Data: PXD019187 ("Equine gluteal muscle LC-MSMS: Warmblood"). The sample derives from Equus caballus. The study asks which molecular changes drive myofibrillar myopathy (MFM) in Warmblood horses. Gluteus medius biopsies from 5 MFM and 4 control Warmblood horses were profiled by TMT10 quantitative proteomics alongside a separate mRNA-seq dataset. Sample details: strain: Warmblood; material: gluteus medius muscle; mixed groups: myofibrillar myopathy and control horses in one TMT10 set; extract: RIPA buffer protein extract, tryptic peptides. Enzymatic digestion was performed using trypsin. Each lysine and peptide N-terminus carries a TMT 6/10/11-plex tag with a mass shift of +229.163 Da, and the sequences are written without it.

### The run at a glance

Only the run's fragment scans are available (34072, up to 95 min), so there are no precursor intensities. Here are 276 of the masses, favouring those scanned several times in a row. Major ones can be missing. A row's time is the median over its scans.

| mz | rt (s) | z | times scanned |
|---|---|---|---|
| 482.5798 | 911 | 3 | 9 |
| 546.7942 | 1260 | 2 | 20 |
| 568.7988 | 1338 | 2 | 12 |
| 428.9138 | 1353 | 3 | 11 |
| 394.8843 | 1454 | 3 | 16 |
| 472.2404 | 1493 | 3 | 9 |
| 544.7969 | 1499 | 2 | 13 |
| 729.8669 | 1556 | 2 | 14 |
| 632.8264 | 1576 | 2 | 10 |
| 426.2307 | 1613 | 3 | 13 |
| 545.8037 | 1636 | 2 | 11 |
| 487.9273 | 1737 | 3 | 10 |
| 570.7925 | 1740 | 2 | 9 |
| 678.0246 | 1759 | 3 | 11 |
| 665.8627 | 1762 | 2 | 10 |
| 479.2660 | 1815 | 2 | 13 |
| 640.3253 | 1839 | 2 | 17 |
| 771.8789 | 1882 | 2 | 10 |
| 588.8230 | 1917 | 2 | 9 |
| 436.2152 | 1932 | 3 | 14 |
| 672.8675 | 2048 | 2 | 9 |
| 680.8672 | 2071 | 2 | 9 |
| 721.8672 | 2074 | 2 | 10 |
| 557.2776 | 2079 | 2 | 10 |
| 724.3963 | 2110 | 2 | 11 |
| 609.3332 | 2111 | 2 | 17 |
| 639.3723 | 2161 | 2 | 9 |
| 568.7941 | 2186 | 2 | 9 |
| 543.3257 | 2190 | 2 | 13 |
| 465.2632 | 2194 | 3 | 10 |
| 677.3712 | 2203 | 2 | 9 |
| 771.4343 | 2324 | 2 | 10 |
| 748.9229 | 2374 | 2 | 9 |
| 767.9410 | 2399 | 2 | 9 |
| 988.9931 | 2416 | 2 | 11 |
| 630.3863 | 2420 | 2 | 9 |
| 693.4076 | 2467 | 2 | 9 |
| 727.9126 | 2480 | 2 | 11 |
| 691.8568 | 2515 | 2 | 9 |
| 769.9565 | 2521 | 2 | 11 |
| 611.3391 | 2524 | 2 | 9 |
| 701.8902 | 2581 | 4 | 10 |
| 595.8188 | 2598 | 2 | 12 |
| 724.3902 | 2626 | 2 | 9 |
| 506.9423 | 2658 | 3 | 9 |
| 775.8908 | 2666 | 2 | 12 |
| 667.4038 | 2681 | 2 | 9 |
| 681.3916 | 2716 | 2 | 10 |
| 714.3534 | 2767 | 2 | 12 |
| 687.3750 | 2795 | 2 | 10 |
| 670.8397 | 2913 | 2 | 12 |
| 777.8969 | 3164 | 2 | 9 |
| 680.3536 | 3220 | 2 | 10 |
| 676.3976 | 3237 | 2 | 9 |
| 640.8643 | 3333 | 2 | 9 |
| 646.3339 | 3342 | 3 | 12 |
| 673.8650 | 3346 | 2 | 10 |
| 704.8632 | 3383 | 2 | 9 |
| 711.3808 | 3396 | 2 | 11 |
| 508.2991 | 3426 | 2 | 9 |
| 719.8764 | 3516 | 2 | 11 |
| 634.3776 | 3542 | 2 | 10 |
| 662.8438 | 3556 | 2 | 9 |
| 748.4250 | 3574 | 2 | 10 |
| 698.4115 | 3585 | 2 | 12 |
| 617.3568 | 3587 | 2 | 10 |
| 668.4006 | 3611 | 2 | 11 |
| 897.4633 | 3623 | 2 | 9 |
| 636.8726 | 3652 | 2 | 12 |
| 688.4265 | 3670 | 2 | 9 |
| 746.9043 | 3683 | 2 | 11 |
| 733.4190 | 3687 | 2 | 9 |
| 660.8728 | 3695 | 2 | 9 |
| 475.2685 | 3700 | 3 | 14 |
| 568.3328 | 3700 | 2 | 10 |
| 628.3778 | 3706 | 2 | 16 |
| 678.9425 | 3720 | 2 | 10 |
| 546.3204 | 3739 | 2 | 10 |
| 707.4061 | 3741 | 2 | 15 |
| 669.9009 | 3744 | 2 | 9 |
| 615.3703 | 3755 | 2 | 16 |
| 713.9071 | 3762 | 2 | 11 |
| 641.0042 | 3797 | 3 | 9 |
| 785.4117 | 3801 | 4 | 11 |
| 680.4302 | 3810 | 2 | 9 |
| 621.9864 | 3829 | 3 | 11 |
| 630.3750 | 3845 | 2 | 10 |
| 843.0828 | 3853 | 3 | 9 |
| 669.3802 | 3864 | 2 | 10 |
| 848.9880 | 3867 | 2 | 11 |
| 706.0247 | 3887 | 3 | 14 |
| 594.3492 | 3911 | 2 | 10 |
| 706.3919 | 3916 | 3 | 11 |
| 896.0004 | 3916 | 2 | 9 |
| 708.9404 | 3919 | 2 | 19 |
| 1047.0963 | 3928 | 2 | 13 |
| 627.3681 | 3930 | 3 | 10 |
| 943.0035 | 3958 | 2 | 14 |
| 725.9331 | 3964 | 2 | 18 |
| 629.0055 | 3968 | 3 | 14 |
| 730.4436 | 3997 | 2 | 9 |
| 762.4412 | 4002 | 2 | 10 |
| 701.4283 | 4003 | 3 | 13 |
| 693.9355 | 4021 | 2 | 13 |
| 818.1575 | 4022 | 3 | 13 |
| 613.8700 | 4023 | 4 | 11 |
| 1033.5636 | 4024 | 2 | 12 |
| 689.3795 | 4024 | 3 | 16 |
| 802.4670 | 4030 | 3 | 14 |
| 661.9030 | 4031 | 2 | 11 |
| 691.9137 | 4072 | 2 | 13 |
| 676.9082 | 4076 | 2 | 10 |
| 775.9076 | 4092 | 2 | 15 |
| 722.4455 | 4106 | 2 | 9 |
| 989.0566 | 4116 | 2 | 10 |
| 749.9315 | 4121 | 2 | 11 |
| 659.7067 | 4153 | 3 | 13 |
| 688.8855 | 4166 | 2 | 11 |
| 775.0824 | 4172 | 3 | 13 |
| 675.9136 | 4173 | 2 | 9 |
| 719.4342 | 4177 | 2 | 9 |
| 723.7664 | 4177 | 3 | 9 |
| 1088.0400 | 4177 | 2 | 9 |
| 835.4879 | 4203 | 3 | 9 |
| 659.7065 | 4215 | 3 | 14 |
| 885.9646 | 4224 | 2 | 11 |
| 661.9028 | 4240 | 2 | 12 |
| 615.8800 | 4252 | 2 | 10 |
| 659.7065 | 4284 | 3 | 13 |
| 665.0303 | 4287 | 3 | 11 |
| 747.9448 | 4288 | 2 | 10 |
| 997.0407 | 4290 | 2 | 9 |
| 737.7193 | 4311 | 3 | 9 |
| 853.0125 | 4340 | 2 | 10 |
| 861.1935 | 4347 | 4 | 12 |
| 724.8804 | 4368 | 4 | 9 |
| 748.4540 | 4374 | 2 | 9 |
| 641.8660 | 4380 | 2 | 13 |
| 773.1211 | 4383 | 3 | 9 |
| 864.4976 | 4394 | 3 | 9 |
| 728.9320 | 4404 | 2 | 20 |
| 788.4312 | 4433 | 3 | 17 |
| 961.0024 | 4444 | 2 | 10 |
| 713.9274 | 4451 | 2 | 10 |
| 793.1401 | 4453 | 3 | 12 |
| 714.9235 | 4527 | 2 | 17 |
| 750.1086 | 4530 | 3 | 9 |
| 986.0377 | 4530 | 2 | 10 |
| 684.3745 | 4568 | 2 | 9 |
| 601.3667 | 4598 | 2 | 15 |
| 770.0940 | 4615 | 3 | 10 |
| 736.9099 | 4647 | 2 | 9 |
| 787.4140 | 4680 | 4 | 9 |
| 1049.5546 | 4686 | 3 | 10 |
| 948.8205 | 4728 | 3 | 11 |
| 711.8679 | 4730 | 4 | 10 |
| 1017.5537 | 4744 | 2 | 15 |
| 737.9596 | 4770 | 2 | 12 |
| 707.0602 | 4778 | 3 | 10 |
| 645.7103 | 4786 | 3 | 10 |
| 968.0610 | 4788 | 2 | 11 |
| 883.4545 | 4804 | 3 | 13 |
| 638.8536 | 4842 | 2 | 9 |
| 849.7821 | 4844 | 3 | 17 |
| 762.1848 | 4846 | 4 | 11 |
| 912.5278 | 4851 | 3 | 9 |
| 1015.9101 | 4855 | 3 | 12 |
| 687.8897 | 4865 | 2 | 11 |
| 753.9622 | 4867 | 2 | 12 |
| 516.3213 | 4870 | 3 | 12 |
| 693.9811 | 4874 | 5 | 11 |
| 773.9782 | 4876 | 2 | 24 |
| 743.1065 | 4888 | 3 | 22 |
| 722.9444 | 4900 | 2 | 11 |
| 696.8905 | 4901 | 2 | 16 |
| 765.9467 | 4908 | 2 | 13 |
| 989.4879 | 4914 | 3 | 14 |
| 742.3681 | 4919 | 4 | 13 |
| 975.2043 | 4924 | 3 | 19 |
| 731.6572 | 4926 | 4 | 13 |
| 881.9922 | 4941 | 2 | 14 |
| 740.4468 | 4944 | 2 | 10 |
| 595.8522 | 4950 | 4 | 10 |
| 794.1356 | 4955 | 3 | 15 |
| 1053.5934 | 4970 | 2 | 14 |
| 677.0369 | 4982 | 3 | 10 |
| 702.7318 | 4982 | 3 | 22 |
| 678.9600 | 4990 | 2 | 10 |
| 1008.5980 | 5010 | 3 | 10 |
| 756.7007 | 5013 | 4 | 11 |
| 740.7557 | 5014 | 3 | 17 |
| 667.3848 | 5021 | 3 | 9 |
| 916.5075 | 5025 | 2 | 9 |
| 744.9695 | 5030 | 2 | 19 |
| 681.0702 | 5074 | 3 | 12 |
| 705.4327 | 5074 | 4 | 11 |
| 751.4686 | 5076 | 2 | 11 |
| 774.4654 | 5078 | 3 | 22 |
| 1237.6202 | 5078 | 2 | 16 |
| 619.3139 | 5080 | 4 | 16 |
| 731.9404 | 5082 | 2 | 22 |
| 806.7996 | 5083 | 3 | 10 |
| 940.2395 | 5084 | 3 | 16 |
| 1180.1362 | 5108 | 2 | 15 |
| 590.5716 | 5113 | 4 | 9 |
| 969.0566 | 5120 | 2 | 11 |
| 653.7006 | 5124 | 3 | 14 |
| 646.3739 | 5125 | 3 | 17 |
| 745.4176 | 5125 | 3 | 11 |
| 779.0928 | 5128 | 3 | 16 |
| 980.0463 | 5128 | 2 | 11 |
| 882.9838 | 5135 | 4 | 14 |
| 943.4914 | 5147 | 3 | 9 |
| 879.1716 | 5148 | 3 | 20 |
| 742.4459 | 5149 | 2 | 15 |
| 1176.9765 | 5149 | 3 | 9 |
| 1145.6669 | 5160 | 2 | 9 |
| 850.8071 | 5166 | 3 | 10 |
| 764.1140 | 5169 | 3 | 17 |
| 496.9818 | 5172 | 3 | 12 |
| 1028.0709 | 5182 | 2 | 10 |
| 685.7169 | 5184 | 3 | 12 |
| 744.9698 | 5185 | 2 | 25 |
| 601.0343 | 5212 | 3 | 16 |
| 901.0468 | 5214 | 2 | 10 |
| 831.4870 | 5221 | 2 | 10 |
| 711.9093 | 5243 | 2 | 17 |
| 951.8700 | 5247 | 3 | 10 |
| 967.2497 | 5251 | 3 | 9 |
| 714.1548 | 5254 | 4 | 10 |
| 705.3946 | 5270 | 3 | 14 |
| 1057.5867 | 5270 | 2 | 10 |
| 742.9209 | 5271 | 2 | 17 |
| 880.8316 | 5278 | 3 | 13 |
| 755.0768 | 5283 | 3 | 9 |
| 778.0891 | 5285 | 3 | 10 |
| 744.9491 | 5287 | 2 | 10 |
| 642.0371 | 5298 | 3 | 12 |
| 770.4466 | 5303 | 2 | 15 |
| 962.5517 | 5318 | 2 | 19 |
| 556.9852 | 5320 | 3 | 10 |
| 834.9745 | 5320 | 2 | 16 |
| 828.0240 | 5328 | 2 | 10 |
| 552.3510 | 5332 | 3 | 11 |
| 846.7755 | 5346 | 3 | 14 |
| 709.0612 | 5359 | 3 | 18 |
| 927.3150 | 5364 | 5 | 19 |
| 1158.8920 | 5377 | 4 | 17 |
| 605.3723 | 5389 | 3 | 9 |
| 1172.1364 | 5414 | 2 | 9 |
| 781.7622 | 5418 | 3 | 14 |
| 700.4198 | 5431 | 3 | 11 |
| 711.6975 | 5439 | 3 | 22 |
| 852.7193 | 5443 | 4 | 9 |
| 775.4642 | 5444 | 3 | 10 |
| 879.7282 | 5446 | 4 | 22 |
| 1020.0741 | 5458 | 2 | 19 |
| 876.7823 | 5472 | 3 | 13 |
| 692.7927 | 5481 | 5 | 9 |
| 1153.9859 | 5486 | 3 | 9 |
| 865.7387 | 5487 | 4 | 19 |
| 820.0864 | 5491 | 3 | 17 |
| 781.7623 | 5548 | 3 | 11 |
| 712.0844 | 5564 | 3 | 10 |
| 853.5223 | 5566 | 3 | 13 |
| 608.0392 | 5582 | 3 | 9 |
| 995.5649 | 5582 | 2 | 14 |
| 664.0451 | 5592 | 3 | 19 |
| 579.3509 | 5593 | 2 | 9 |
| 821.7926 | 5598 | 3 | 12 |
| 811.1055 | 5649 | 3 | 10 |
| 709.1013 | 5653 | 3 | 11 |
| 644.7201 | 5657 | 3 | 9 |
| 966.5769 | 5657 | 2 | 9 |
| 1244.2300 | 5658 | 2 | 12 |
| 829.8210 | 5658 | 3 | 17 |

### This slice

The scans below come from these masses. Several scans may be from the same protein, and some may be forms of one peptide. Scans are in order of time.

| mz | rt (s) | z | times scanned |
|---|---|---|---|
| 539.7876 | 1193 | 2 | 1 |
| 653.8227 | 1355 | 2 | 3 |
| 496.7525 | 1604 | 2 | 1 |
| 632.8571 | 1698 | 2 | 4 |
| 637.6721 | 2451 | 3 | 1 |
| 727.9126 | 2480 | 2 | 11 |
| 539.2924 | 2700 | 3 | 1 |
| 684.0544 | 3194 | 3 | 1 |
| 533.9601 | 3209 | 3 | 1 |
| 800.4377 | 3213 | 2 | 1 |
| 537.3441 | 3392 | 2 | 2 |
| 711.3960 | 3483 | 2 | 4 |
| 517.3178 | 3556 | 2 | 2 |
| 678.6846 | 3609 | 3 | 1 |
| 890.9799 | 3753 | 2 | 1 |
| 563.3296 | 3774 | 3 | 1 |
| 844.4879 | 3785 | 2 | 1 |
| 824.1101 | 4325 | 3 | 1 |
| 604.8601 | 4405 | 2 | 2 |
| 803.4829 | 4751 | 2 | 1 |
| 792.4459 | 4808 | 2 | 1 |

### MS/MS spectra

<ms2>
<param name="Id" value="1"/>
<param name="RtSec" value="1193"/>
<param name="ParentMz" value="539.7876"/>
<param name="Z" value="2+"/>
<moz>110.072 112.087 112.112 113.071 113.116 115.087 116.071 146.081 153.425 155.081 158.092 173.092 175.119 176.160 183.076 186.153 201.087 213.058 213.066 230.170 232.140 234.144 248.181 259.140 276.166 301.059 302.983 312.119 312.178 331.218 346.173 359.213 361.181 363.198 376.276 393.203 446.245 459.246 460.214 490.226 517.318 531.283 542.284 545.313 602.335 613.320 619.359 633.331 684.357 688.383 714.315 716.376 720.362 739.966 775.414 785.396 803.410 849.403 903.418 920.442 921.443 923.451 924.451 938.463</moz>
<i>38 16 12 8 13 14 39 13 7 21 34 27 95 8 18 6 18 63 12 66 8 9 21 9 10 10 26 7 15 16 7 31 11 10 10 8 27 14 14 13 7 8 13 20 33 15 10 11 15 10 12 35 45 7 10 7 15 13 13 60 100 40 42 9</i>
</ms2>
Suggested sequence: ESVGNSTR, 99%
Identified fragments: 112.087: imm R-NH3; 158.092: y1-NH3; 175.119: y1; 230.170: cleaved tag; 259.140: y2-NH3; 276.166: y2; 331.218: a1; 346.173: y3-NH3; 359.213: b1; 363.198: y3; 446.245: b2; 460.214: y4-NH3; 517.318: a3; 545.313: b3; 602.335: b4; 633.331: y6; 688.383: a5; 716.376: b5; 720.362: y7; 775.414: a6; 785.396: b6-H2O; 803.410: b6

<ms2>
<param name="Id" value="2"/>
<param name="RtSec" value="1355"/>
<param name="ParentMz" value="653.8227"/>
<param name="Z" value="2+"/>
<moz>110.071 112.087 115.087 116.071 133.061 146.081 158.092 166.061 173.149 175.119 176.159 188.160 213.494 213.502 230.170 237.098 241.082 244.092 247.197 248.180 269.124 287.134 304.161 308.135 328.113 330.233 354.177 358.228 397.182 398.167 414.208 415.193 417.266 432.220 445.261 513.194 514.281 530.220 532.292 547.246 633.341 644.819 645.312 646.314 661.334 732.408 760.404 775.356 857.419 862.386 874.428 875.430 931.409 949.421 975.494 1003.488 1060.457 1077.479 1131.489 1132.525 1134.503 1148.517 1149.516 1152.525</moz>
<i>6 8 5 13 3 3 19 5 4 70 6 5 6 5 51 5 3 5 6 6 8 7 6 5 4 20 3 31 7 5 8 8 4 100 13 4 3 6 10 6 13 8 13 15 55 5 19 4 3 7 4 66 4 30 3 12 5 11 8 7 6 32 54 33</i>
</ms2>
Suggested sequence: QSSEVDQER, 99%
Identified fragments: 112.087: imm R-NH3; 158.092: y1-NH3; 175.119: y1; 230.170: cleaved tag; 244.092: int(DQ); 287.134: y2-NH3; 304.161: y2; 330.233: a1; 358.228: b1; 414.208: y3-H2O; 415.193: y3-NH3; 417.266: a2; 432.220: y3; 445.261: b2; 514.281: b3-H2O; 530.220: y4-NH3; 532.292: b3; 547.246: y4; 633.341: a4; 644.819: prec-H2O++; 645.312: prec-NH3++; 646.314: y5; 661.334: b4; 732.408: a5; 760.404: b5; 775.356: y6; 857.419: b6-H2O; 862.386: y7; 875.430: b6; 931.409: y8-H2O; 949.421: y8; 975.494: a7; 1003.488: b7; 1132.525: b8

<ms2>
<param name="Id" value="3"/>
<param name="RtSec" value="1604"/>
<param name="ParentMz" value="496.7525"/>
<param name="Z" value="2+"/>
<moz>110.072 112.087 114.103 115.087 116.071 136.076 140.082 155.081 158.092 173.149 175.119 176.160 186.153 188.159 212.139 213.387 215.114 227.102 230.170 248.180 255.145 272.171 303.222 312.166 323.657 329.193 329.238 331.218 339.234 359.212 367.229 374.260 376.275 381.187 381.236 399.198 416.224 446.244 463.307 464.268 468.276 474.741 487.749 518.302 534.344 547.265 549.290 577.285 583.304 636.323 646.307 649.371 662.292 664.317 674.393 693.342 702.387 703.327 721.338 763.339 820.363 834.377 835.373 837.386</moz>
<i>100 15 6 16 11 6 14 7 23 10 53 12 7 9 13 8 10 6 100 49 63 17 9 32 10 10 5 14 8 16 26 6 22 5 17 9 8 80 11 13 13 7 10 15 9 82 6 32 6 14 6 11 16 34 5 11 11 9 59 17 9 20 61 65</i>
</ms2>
Suggested sequence: TDMSGPR, 99%
Identified fragments: 112.087: imm R-NH3; 155.081: int(GP); 158.092: y1-NH3; 175.119: y1; 230.170: cleaved tag; 255.145: y2-NH3; 272.171: y2; 303.222: a1; 312.166: y3-NH3; 329.193: y3; 331.218: b1; 399.198: y4-NH3; 416.224: y4; 446.244: b2; 487.749: prec-H2O++; 547.265: y5; 549.290: a3; 577.285: b3; 636.323: a4; 646.307: b4-H2O; 662.292: y6; 664.317: b4; 693.342: a5; 703.327: b5-H2O; 721.338: b5

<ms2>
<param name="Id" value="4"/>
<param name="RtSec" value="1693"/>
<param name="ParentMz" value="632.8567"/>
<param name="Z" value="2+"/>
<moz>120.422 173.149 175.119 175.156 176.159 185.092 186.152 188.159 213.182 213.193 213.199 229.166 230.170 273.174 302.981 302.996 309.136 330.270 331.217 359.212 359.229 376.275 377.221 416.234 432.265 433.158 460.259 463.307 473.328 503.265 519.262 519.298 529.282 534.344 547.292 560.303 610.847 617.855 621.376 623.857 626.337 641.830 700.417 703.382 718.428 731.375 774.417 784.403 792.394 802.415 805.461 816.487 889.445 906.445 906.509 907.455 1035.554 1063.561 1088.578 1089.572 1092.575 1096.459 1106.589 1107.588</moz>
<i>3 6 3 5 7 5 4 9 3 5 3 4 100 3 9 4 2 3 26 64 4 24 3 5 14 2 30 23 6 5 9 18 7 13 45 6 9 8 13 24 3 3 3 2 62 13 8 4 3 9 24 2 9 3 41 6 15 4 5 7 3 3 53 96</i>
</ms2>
Suggested sequence: ETSPSASK, 99%
Identified fragments: 185.092: int(SP); 230.170: cleaved tag; 331.217: a1; 359.212: b1; 376.275: y1; 432.265: a2; 460.259: b2; 463.307: y2; 519.298: a3; 529.282: b3-H2O; 534.344: y3; 547.292: b3; 621.376: y4; 623.857: prec-H2O++; 626.337: b4-H2O; 700.417: y5-H2O; 703.382: a5; 718.428: y5; 731.375: b5; 774.417: a6; 784.403: b6-H2O; 802.415: b6; 805.461: y6; 889.445: b7; 906.509: y7

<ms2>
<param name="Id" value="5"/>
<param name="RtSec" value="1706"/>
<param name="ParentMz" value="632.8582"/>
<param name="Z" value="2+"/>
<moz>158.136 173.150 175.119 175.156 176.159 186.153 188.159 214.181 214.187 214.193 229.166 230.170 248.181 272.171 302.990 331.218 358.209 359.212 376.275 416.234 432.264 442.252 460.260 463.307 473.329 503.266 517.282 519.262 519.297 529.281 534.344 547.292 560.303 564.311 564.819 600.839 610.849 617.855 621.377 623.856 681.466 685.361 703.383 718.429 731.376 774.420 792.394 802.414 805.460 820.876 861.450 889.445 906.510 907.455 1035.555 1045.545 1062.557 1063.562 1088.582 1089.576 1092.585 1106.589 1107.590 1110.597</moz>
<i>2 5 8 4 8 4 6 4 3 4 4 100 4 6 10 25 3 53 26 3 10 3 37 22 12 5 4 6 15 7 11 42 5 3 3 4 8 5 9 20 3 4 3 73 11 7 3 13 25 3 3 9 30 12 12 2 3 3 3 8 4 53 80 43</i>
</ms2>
Same precursor as scan 4 and at about the same time. The peaks in common include that scan's b7, y1, y2, y3, y4, y5, y6 and y7.
Suggested sequence: ETSPSASK, 99%
Identified fragments: 230.170: cleaved tag; 331.218: a1; 359.212: b1; 376.275: y1; 432.264: a2; 442.252: b2-H2O; 460.260: b2; 463.307: y2; 519.297: a3; 529.281: b3-H2O; 534.344: y3; 547.292: b3; 621.377: y4; 623.856: prec-H2O++; 703.383: a5; 718.429: y5; 731.376: b5; 774.420: a6; 802.414: b6; 805.460: y6; 861.450: a7; 889.445: b7; 906.510: y7

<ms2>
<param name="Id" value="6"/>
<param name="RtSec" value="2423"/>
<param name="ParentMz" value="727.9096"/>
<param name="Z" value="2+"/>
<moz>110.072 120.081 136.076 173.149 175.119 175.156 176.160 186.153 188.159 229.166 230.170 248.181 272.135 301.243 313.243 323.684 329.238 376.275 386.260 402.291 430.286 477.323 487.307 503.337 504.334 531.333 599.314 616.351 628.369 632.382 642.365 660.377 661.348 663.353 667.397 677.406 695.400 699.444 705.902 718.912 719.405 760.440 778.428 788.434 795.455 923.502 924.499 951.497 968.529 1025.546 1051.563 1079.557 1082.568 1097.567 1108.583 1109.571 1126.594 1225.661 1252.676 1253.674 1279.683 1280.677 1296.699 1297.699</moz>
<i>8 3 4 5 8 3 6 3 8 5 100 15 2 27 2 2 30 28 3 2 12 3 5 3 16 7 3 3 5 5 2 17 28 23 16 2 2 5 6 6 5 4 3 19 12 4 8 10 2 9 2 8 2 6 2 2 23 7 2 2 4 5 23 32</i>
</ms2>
Suggested sequence: VTTEQYQK, 99%
Identified fragments: 136.076: imm Y; 230.170: cleaved tag; 301.243: a1; 329.238: b1; 376.275: y1; 402.291: a2; 430.286: b2; 487.307: y2-NH3; 503.337: a3; 504.334: y2; 531.333: b3; 632.382: a4; 642.365: b4-H2O; 660.377: b4; 667.397: y3; 718.912: prec-H2O++; 719.405: prec-NH3++; 760.440: a5; 778.428: y4-NH3; 788.434: b5; 795.455: y4; 923.502: a6; 924.499: y5; 951.497: b6; 1025.546: y6; 1051.563: a7; 1079.557: b7; 1108.583: y7-H2O; 1109.571: y7-NH3; 1126.594: y7

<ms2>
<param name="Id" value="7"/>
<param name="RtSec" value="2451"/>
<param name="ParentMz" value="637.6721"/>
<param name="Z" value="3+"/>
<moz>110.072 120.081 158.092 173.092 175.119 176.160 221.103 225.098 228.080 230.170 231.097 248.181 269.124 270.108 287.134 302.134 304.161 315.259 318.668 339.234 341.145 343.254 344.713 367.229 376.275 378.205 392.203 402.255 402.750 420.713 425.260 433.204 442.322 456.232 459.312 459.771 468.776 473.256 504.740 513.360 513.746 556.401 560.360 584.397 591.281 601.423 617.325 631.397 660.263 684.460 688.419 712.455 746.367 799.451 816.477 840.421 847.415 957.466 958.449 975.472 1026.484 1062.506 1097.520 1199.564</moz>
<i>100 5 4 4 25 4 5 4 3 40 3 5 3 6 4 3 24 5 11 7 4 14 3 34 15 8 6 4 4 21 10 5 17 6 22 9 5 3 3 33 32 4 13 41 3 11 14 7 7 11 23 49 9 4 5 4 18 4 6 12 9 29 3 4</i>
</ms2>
Suggested sequence: LVAAQHSQTEAIEER, 99%
Identified fragments: 110.072: imm H; 158.092: y1-NH3; 175.119: y1; 225.098: int(HS); 230.170: cleaved tag; 231.097: int(TE); 287.134: y2-NH3; 302.134: int(TEA); 304.161: y2; 315.259: a1; 343.254: b1; 425.260: b6++; 433.204: y3; 442.322: b2; 459.771: b7-H2O++; 468.776: b7++; 513.360: b3; 556.401: a4; 584.397: b4; 591.281: y10-H2O++; 617.325: y5; 684.460: a5; 712.455: b5; 746.367: y6; 847.415: y7; 957.466: y8-H2O; 958.449: y8-NH3; 975.472: y8; 1062.506: y9; 1199.564: y10

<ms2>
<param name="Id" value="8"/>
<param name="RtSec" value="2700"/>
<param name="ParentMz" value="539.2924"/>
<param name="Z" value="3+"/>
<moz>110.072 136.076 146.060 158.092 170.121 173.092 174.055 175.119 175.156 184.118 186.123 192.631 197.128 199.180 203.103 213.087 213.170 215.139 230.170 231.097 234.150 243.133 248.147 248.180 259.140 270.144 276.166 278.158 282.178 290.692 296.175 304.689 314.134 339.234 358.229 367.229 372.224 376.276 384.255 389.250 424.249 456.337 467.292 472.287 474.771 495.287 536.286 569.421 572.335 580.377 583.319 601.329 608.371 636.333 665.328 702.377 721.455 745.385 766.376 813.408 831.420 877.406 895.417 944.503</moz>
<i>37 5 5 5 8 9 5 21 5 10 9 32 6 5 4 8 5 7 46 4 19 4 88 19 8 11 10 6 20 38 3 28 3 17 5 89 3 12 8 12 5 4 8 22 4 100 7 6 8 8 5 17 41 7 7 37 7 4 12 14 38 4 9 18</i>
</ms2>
Suggested sequence: HQLLETEM(ox)LTR, 99%
Identified fragments: 110.072: imm H; 158.092: y1-NH3; 175.119: y1; 184.118: b1++; 186.123: y3-H2O++; 197.128: int(LT-H2O); 203.103: int(ET-CO); 213.087: int(ET-H2O); 215.139: int(LT); 230.170: cleaved tag; 231.097: int(ET); 243.133: int(LE); 248.147: b2++; 259.140: y2-NH3; 276.166: y2; 296.175: b3-NH3++; 304.689: b3++; 339.234: a1; 367.229: b1; 372.224: y3-NH3; 389.250: y3; 467.292: a2; 472.287: y4-CH4SO; 495.287: b2; 536.286: y4; 580.377: a3; 601.329: y5-CH4SO; 608.371: b3; 665.328: y5; 702.377: y6-CH4SO; 721.455: b4; 766.376: y6; 831.420: y7-CH4SO; 877.406: y7-H2O; 895.417: y7; 944.503: y8-CH4SO

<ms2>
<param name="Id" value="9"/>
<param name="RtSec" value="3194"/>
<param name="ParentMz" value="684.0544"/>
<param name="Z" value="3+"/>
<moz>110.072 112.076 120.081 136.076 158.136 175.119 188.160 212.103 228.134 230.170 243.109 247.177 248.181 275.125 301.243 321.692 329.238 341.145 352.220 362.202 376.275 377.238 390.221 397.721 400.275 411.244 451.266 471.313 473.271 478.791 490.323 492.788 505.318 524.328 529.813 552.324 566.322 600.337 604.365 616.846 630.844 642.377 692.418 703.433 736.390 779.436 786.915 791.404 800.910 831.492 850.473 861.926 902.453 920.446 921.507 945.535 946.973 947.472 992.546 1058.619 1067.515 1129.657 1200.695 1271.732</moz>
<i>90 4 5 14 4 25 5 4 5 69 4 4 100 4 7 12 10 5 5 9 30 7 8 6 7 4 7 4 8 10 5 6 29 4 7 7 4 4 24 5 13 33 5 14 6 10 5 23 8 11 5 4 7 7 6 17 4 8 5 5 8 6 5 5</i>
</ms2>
Suggested sequence: FLNVQNLAAAHHEK, 99%
Identified fragments: 110.072: imm H; 120.081: imm F; 228.134: int(LN); 230.170: cleaved tag; 243.109: int(QN); 275.125: int(HH); 321.692: y3++; 376.275: y1; 377.238: b1; 390.221: y4++; 490.323: b2; 505.318: y2; 604.365: b3; 642.377: y3; 703.433: b4; 779.436: y4; 831.492: b5; 850.473: y5; 921.507: y6; 945.535: b6; 992.546: y7; 1058.619: b7; 1129.657: b8; 1200.695: b9; 1271.732: b10

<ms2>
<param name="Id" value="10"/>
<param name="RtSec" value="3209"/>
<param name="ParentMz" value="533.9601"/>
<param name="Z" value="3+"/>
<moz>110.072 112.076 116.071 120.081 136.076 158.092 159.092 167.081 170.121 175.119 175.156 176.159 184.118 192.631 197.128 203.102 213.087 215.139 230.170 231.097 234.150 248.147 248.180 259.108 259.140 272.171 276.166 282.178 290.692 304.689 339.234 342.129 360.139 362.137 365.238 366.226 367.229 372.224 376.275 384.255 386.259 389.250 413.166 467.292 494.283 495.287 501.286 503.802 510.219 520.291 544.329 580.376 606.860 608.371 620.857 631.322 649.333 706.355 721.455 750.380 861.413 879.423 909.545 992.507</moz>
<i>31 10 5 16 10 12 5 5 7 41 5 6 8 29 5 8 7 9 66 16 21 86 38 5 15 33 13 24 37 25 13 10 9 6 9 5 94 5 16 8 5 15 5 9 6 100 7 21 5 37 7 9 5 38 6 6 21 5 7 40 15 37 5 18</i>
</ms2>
Relative to scan 8, this peptide measures about 16.00 Da lighter. Shared peaks include scan 8's b2, b2++, b3, b3++, b4, y1, y2 and y3. Moved by the same mass: scan 8's y4 to 520.291, y5 to 649.333, y6 to 750.380, y7 to 879.423.
Suggested sequence: HQLLETEMLTR, 99%
Identified fragments: 110.072: imm H; 158.092: y1-NH3; 175.119: y1; 184.118: b1++; 197.128: int(LT-H2O); 203.102: int(ET-CO); 213.087: int(ET-H2O); 215.139: int(LT); 230.170: cleaved tag; 231.097: int(ET); 248.147: b2++; 259.140: y2-NH3; 276.166: y2; 304.689: b3++; 339.234: a1; 342.129: int(ETE-H2O); 360.139: int(ETE); 362.137: int(TEM); 367.229: b1; 372.224: y3-NH3; 389.250: y3; 467.292: a2; 495.287: b2; 520.291: y4; 580.376: a3; 608.371: b3; 631.322: y5-H2O; 649.333: y5; 721.455: b4; 750.380: y6; 861.413: y7-H2O; 879.423: y7; 992.507: y8

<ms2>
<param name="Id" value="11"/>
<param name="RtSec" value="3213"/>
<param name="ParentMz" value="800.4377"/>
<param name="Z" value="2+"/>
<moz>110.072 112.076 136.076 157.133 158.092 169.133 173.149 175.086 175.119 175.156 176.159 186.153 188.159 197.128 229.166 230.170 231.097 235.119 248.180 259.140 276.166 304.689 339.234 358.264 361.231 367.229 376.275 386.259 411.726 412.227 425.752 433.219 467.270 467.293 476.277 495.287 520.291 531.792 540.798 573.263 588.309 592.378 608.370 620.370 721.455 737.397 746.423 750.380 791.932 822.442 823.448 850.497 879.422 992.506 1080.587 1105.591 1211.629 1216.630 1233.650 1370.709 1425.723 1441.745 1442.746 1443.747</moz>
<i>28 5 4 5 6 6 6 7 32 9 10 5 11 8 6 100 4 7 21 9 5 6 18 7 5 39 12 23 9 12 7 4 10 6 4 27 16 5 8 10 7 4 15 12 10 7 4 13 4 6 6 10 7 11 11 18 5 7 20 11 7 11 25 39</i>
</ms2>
The same neutral mass as scan 10, in a different charge state and at about the same time. Recurring here: scan 10's b3, b4, y1, y2, y4, y6, y7 and y8.
Suggested sequence: HQLLETEMLTR, 99%
Identified fragments: 110.072: imm H; 158.092: y1-NH3; 175.119: y1; 230.170: cleaved tag; 231.097: int(ET); 259.140: y2-NH3; 276.166: y2; 339.234: a1; 367.229: b1; 425.752: b5++; 467.270: b6-H2O++; 467.293: a2; 476.277: b6++; 495.287: b2; 520.291: y4; 531.792: b7-H2O++; 540.798: b7++; 608.370: b3; 721.455: b4; 750.380: y6; 791.932: prec-NH3++; 850.497: b5; 879.422: y7; 992.506: y8; 1080.587: b7; 1105.591: y9; 1211.629: b8; 1216.630: y10-NH3; 1233.650: y10

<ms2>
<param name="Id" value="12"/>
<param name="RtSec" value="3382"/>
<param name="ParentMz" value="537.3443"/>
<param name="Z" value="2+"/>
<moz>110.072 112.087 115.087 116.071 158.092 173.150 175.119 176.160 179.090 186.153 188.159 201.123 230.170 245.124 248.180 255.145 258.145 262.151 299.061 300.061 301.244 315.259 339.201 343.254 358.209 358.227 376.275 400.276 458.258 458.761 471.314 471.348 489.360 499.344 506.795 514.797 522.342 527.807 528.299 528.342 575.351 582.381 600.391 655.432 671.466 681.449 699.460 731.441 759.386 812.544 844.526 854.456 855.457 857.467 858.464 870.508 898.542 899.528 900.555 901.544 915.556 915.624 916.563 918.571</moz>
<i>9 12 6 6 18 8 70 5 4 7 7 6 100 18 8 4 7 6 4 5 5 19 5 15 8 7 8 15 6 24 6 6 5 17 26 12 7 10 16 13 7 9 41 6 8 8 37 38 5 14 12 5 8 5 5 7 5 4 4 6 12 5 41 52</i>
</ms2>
Suggested sequence: IGVTVLSR, 80%; else LGVTVLSR, 20%
The sequence fits with Ile and with Leu.
Identified fragments (first sequence): 112.087: imm R-NH3; 158.092: y1-NH3; 175.119: y1; 201.123: int(VT); 230.170: cleaved tag; 245.124: y2-NH3; 258.145: int(GVT); 262.151: y2; 315.259: a1; 343.254: b1; 358.209: y3-NH3; 400.276: b2; 471.348: a3; 499.344: b3; 528.342: prec-H2O++; 575.351: y5; 582.381: b4-H2O; 600.391: b4; 671.466: a5; 681.449: b5-H2O; 699.460: b5; 731.441: y7; 812.544: b6

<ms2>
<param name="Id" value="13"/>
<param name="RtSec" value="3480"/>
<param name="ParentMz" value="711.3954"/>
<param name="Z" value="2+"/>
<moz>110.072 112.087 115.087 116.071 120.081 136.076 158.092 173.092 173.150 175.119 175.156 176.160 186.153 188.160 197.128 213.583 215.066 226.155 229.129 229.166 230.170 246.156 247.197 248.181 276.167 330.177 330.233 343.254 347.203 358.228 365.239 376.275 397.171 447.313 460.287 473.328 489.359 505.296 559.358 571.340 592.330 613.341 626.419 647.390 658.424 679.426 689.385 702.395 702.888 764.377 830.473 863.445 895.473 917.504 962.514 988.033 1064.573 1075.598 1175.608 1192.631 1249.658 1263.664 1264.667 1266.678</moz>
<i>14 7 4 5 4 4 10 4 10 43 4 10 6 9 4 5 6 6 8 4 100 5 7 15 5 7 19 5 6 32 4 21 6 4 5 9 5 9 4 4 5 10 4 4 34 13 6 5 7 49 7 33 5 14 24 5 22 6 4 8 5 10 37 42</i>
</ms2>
Suggested sequence: QFSGDVVLTAR, 99%
Identified fragments: 112.087: imm R-NH3; 120.081: imm F; 158.092: y1-NH3; 173.092: int(TA); 175.119: y1; 229.129: y2-NH3; 230.170: cleaved tag; 246.156: y2; 330.177: y3-NH3; 330.233: a1; 347.203: y3; 358.228: b1; 460.287: y4; 505.296: b2; 559.358: y5; 592.330: b3; 658.424: y6; 702.395: prec-H2O++; 702.888: prec-NH3++; 764.377: b5; 830.473: y8; 863.445: b6; 917.504: y9; 962.514: b7; 1064.573: y10; 1075.598: b8

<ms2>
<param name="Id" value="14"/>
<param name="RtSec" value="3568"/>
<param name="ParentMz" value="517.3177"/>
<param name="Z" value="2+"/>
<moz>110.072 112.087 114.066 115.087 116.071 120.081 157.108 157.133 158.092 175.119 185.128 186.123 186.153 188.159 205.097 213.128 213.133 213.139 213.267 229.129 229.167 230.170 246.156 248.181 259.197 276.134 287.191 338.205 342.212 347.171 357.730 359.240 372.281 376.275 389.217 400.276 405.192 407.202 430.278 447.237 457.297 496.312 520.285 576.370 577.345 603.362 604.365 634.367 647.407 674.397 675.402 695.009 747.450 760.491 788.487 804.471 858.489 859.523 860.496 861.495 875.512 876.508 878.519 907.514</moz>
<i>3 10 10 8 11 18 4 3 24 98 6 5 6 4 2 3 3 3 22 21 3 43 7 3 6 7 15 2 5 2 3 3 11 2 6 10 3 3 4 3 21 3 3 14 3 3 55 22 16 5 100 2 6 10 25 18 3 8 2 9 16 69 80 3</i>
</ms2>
Suggested sequence: GIGFAIAR, 99%
Identified fragments: 112.087: imm R-NH3; 120.081: imm F; 157.108: y1-H2O; 157.133: int(AI-CO); 158.092: y1-NH3; 175.119: y1; 185.128: int(AI); 205.097: int(GF); 229.129: y2-NH3; 230.170: cleaved tag; 246.156: y2; 259.197: a1; 276.134: int(GFA); 287.191: b1; 342.212: y3-NH3; 359.240: y3; 372.281: a2; 389.217: int(IGFA); 400.276: b2; 430.278: y4; 457.297: b3; 576.370: a4; 577.345: y5; 604.365: b4; 634.367: y6; 647.407: a5; 675.402: b5; 747.450: y7; 760.491: a6; 788.487: b6; 859.523: b7

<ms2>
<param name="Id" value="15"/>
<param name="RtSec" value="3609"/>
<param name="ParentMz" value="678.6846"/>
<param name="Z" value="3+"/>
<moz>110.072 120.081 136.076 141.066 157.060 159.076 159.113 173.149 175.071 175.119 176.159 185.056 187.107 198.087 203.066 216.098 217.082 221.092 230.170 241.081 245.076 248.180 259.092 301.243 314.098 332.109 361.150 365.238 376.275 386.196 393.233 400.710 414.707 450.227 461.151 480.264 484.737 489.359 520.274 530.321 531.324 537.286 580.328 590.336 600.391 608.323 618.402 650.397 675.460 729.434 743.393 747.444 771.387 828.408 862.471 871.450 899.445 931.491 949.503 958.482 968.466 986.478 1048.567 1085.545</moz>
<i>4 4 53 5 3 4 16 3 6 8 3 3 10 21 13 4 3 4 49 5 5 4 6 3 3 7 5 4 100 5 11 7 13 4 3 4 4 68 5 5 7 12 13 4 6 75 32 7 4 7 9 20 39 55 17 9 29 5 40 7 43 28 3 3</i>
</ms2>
Suggested sequence: YSGAYGASVSDEELK, 99%
Identified fragments: 136.076: imm Y; 141.066: int(AS-H2O); 159.076: int(AS); 159.113: int(SV-CO); 175.071: int(SD-CO); 185.056: int(SD-H2O); 187.107: int(SV); 198.087: int(SGA-H2O); 203.066: int(SD); 216.098: int(SGA); 217.082: int(DE-CO); 221.092: int(YG); 230.170: cleaved tag; 241.081: int(EE-H2O); 245.076: int(DE); 259.092: int(EE); 314.098: int(SDE-H2O); 332.109: int(SDE); 365.238: a1; 376.275: y1; 393.233: b1; 461.151: int(SDEE); 480.264: b2; 489.359: y2; 537.286: b3; 580.328: a4; 600.391: y3-H2O; 608.323: b4; 618.402: y3; 729.434: y4-H2O; 743.393: a5; 747.444: y4; 771.387: b5; 828.408: b6; 862.471: y5; 871.450: a7; 899.445: b7; 931.491: y6-H2O; 949.503: y6; 958.482: a8; 968.466: b8-H2O; 986.478: b8; 1048.567: y7; 1085.545: b9

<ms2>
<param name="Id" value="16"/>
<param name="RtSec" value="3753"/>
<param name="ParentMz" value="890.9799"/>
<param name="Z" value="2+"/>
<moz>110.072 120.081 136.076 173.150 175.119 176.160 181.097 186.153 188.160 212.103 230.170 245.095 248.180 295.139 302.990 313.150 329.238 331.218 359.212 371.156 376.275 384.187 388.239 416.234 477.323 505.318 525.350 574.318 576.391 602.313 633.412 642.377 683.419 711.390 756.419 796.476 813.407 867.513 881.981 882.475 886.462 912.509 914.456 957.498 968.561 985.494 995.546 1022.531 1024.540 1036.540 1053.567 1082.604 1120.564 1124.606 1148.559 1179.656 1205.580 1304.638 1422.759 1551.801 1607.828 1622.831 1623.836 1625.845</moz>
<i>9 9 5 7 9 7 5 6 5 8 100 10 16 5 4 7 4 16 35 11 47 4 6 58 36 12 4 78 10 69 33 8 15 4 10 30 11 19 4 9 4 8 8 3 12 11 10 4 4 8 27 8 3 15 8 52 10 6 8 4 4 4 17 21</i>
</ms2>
Suggested sequence: EGWPNTAYGVTK, 99%
Identified fragments: 136.076: imm Y; 212.103: int(PN); 230.170: cleaved tag; 295.139: int(PNT-H2O); 313.150: int(PNT); 331.218: a1; 359.212: b1; 376.275: y1; 384.187: int(PNTA); 388.239: a2; 416.234: b2; 477.323: y2; 574.318: a3; 576.391: y3; 602.313: b3; 633.412: y4; 796.476: y5; 813.407: b5; 867.513: y6; 881.981: prec-H2O++; 882.475: prec-NH3++; 886.462: a6; 914.456: b6; 957.498: a7; 968.561: y7; 985.494: b7; 1082.604: y8; 1120.564: a8; 1148.559: b8; 1179.656: y9; 1205.580: b9; 1304.638: b10; 1422.759: y11

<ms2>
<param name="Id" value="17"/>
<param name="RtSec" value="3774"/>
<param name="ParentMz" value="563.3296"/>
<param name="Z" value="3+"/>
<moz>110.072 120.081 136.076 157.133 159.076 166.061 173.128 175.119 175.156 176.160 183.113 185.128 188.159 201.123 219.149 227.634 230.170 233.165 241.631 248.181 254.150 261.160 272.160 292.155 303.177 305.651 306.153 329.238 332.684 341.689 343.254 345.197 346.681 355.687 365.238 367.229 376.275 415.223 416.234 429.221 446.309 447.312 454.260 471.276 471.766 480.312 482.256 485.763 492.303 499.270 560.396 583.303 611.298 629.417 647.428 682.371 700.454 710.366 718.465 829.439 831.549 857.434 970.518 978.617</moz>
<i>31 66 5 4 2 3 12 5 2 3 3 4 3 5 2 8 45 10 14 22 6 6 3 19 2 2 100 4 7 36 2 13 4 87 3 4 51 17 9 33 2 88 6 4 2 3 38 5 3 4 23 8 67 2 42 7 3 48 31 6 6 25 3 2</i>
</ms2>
Suggested sequence: DHEVFLASLAK, 99%
Identified fragments: 110.072: imm H; 120.081: imm F; 157.133: int(LA-CO); 159.076: int(AS); 173.128: int(SL-CO); 183.113: int(SL-H2O); 185.128: int(LA); 201.123: int(SL); 230.170: cleaved tag; 233.165: int(FL-CO); 241.631: b2++; 254.150: int(LAS-H2O); 261.160: int(FL); 272.160: int(LAS); 306.153: b3++; 345.197: b1; 346.681: b4-H2O++; 355.687: b4++; 376.275: y1; 429.221: b5++; 447.312: y2; 454.260: a2; 482.256: b2; 485.763: b6++; 560.396: y3; 583.303: a3; 611.298: b3; 629.417: y4-H2O; 647.428: y4; 682.371: a4; 700.454: y5-H2O; 710.366: b4; 718.465: y5; 829.439: a5; 831.549: y6; 857.434: b5; 970.518: b6; 978.617: y7

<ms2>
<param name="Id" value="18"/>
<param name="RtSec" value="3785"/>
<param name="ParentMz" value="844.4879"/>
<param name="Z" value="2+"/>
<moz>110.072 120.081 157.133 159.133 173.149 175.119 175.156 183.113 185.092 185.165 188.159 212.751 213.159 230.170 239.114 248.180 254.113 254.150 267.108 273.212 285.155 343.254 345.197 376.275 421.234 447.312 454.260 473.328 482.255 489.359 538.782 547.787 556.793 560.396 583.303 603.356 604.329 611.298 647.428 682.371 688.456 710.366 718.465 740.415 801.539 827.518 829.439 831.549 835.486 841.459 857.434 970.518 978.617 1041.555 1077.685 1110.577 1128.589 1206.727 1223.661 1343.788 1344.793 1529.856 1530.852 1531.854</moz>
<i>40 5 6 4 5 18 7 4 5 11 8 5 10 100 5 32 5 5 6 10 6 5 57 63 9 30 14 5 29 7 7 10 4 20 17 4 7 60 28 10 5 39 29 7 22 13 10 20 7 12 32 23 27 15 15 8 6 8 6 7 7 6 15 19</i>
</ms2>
The same neutral mass as scan 17, at another charge and at about the same time. Recurring here: that scan's b6, y1, y2, y3, y4, y5, y6 and y7.
Suggested sequence: DHEVFLASLAK, 99%
Identified fragments: 110.072: imm H; 120.081: imm F; 230.170: cleaved tag; 239.114: int(HE-CO); 267.108: int(HE); 345.197: b1; 376.275: y1; 447.312: y2; 454.260: a2; 482.255: b2; 560.396: y3; 583.303: a3; 611.298: b3; 647.428: y4; 682.371: a4; 710.366: b4; 718.465: y5; 829.439: a5; 831.549: y6; 835.486: prec-H2O++; 857.434: b5; 970.518: b6; 978.617: y7; 1041.555: b7; 1077.685: y8; 1110.577: b8-H2O; 1128.589: b8; 1206.727: y9; 1223.661: b9-H2O; 1343.788: y10; 1344.793: y10 iso1

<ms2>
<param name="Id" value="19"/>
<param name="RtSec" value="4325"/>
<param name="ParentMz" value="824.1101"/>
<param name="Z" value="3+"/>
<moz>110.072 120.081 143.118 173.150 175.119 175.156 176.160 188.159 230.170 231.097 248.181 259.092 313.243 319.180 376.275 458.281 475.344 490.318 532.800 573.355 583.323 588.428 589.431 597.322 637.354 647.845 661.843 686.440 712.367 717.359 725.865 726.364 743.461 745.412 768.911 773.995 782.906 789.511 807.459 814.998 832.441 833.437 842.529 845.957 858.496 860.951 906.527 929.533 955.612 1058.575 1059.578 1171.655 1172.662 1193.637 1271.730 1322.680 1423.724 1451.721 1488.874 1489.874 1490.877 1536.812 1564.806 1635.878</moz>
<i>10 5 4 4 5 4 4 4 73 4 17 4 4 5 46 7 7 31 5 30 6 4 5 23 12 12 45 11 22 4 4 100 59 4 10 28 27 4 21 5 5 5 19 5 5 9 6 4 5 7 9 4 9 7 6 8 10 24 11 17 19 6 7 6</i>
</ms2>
Suggested sequence: FRSETITEEELVGLM(ox)NK, 99%
Identified fragments: 120.081: imm F; 230.170: cleaved tag; 231.097: int(ET); 259.092: int(EE); 319.180: y3++; 376.275: y1; 490.318: y2; 532.800: b7++; 573.355: y3-CH4SO; 597.322: b8++; 637.354: y3; 661.843: b9++; 686.440: y4-CH4SO; 717.359: b10-H2O++; 726.364: b10++; 743.461: y5-CH4SO; 782.906: b11++; 807.459: y5; 832.441: b12++; 833.437: b5-NH3; 842.529: y6-CH4SO; 860.951: b13++; 906.527: y6; 955.612: y7-CH4SO; 1193.637: b8; 1322.680: b9; 1423.724: a10; 1451.721: b10; 1536.812: a11; 1564.806: b11

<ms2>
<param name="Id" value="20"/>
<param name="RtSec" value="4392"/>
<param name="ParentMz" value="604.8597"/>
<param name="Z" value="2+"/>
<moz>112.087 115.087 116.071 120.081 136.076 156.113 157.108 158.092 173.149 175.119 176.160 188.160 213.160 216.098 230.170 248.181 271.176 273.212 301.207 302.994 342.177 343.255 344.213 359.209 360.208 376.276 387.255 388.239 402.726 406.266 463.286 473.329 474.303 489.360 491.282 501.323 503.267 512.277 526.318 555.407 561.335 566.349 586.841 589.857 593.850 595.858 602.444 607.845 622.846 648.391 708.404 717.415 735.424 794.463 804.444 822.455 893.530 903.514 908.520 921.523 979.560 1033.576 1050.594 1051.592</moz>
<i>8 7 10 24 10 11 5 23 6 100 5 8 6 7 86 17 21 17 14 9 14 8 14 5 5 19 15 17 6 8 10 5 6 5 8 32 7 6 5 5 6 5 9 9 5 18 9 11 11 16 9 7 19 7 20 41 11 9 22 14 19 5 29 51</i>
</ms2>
Suggested sequence: ASLFSSVLR, 99%
Identified fragments: 112.087: imm R-NH3; 120.081: imm F; 157.108: y1-H2O; 158.092: y1-NH3; 175.119: y1; 213.160: int(VL); 230.170: cleaved tag; 271.176: y2-NH3; 273.212: a1; 301.207: b1; 388.239: b2; 473.329: a3; 474.303: y4; 501.323: b3; 561.335: y5; 595.858: prec-H2O++; 648.391: b4; 708.404: y6; 717.415: b5-H2O; 735.424: b5; 794.463: a6; 804.444: b6-H2O; 822.455: b6; 893.530: a7; 903.514: b7-H2O; 908.520: y8; 921.523: b7

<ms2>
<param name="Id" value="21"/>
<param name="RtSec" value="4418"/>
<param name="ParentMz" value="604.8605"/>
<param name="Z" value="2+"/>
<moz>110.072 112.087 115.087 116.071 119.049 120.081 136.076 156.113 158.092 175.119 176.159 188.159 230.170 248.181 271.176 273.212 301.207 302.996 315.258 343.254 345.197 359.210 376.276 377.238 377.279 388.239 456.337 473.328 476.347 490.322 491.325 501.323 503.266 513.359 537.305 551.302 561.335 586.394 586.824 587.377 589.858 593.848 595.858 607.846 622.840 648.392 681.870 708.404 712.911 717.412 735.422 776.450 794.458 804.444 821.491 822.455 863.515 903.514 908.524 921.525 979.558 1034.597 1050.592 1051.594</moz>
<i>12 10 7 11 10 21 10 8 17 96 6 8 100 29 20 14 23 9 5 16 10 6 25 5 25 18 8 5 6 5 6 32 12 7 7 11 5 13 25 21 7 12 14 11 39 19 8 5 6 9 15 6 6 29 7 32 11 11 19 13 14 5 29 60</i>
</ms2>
Same precursor as scan 20 and at about the same time. The peaks in common include scan 20's b4, b5, b6, b7, y1, y5, y6 and y8.
Suggested sequence: ASLFSSVLR, 99%
Identified fragments: 112.087: imm R-NH3; 120.081: imm F; 158.092: y1-NH3; 175.119: y1; 230.170: cleaved tag; 271.176: y2-NH3; 273.212: a1; 301.207: b1; 388.239: b2; 473.328: a3; 501.323: b3; 561.335: y5; 595.858: prec-H2O++; 648.392: b4; 708.404: y6; 717.412: b5-H2O; 735.422: b5; 794.458: a6; 804.444: b6-H2O; 821.491: y7; 822.455: b6; 903.514: b7-H2O; 908.524: y8; 921.525: b7

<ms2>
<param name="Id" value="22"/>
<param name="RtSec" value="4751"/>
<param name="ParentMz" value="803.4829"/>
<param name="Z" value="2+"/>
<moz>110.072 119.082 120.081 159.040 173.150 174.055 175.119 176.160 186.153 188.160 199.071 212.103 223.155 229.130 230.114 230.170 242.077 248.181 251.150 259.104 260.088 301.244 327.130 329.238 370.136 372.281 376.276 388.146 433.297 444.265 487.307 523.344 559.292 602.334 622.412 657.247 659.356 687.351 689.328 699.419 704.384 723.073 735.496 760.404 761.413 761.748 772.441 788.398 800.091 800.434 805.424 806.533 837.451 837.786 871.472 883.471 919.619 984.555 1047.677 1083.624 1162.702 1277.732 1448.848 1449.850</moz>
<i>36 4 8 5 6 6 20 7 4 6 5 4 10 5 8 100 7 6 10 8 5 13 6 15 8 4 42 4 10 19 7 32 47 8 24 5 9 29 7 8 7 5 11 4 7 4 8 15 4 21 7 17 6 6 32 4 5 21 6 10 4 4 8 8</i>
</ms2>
Suggested sequence: VDDQIAIVFK, 99%
Identified fragments: 120.081: imm F; 230.170: cleaved tag; 301.244: a1; 329.238: b1; 376.276: y1; 444.265: b2; 523.344: y2; 559.292: b3; 622.412: y3; 659.356: a4; 687.351: b4; 735.496: y4; 772.441: a5; 800.434: b5; 806.533: y5; 871.472: b6; 919.619: y6; 984.555: b7; 1047.677: y7; 1083.624: b8; 1162.702: y8; 1277.732: y9

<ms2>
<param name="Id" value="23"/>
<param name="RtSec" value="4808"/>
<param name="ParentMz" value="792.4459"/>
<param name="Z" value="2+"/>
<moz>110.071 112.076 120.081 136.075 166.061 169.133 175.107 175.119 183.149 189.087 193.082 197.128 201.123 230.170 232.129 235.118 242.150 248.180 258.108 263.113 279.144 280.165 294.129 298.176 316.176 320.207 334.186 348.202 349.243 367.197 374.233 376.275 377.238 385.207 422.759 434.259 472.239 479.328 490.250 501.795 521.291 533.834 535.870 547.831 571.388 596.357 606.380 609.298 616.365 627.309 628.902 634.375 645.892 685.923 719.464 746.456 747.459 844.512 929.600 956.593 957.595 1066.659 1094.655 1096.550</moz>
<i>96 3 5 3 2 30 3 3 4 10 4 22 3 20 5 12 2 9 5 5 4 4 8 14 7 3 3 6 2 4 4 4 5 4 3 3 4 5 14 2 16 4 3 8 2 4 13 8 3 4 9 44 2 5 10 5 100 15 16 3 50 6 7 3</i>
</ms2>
Suggested sequence: FGSLLPIHPVTSS, 99%
Identified fragments: 110.071: imm H; 120.081: imm F; 169.133: int(PV-CO); 189.087: int(TS); 193.082: y2; 197.128: int(PV); 201.123: int(SL); 230.170: cleaved tag; 235.118: int(HP); 280.165: int(PVT-H2O); 294.129: y3; 298.176: int(PVT); 334.186: int(HPV); 348.202: int(PIH); 349.243: a1; 377.238: b1; 385.207: int(PVTS); 434.259: b2; 472.239: y5-H2O; 490.250: y5; 521.291: b3; 547.831: b8++; 596.357: b9++; 606.380: a4; 609.298: y6-H2O; 616.365: b4-H2O; 627.309: y6; 634.375: b4; 645.892: b10++; 719.464: a5; 747.459: b5; 844.512: b6; 929.600: a7; 957.595: b7; 1066.659: a8; 1094.655: b8

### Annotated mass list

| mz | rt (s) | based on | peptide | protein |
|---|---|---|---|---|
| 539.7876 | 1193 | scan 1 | ESVGNSTR | PTPA |
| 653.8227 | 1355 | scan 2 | QSSEVDQER | CHCHD3 |
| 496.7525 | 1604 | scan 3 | TDMSGPR | Carbonyl reductase (NADPH) (A0A3Q2IFZ6) |
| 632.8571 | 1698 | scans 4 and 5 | ETSPSASK | CHCHD3 |
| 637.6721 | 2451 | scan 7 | LVAAQHSQTEAIEER | SPTA1 |
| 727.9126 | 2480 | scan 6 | VTTEQYQK | CHCHD3 |
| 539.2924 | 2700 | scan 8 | HQLLETEM(ox)LTR | SPTA1 |
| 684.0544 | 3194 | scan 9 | FLNVQNLAAAHHEK | SPTA1 |
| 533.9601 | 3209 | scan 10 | HQLLETEMLTR | SPTA1 |
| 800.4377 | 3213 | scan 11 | HQLLETEMLTR | SPTA1 |
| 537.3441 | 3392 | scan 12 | IGVTVLSR (I or L uncertain) | Carbonyl reductase (NADPH) (A0A3Q2IFZ6) |
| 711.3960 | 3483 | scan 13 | QFSGDVVLTAR | Carbonyl reductase (NADPH) (A0A3Q2IFZ6) |
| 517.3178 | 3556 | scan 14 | GIGFAIAR | Carbonyl reductase (NADPH) (A0A3Q2IFZ6) |
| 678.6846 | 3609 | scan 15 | YSGAYGASVSDEELK | CHCHD3 |
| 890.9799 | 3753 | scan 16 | EGWPNTAYGVTK | Carbonyl reductase (NADPH) (A0A3Q2IFZ6) |
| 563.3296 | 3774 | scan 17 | DHEVFLASLAK | SPTA1 |
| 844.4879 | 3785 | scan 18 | DHEVFLASLAK | SPTA1 |
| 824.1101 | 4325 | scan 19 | FRSETITEEELVGLM(ox)NK | Carbonyl reductase (NADPH) (A0A3Q2IFZ6) |
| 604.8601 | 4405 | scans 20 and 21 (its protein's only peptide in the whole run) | ASLFSSVLR | ABCB10 (rests on one peptide) |
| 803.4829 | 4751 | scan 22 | VDDQIAIVFK | PTPA |
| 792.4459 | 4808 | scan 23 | FGSLLPIHPVTSS | PTPA |

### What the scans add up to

- Scans 1, 22 and 23: 3 peptides of Serine/threonine-protein phosphatase 2A activator (PTPA, A0A5F5PWU1). These scans cover residues 207-214, 240-249 and 377-389 of its 389 residues.
- Scans 2, 4, 5, 6 and 15: 4 peptides of Coiled-coil-helix-coiled-coil-helix domain containing 3 (CHCHD3, A0A3Q2IFZ3). These scans cover residues 38-45, 49-63, 87-95 and 158-165 of its 313 residues.
- Scans 3, 12, 13, 14, 16 and 19: 6 peptides of Carbonyl reductase (NADPH) (LOC100061787, A0A3Q2IFZ6). These scans cover residues 16-23, 28-38, 158-174, 187-206 and 233-239 of its 277 residues.
- Scans 7, 8, 9, 10, 11, 17 and 18: 4 peptides of Spectrin alpha, erythrocytic 1 (SPTA1, F6ZK25). These scans cover residues 1640-1650, 1686-1699, 1984-1998 and 2073-2083 of its 2320 residues.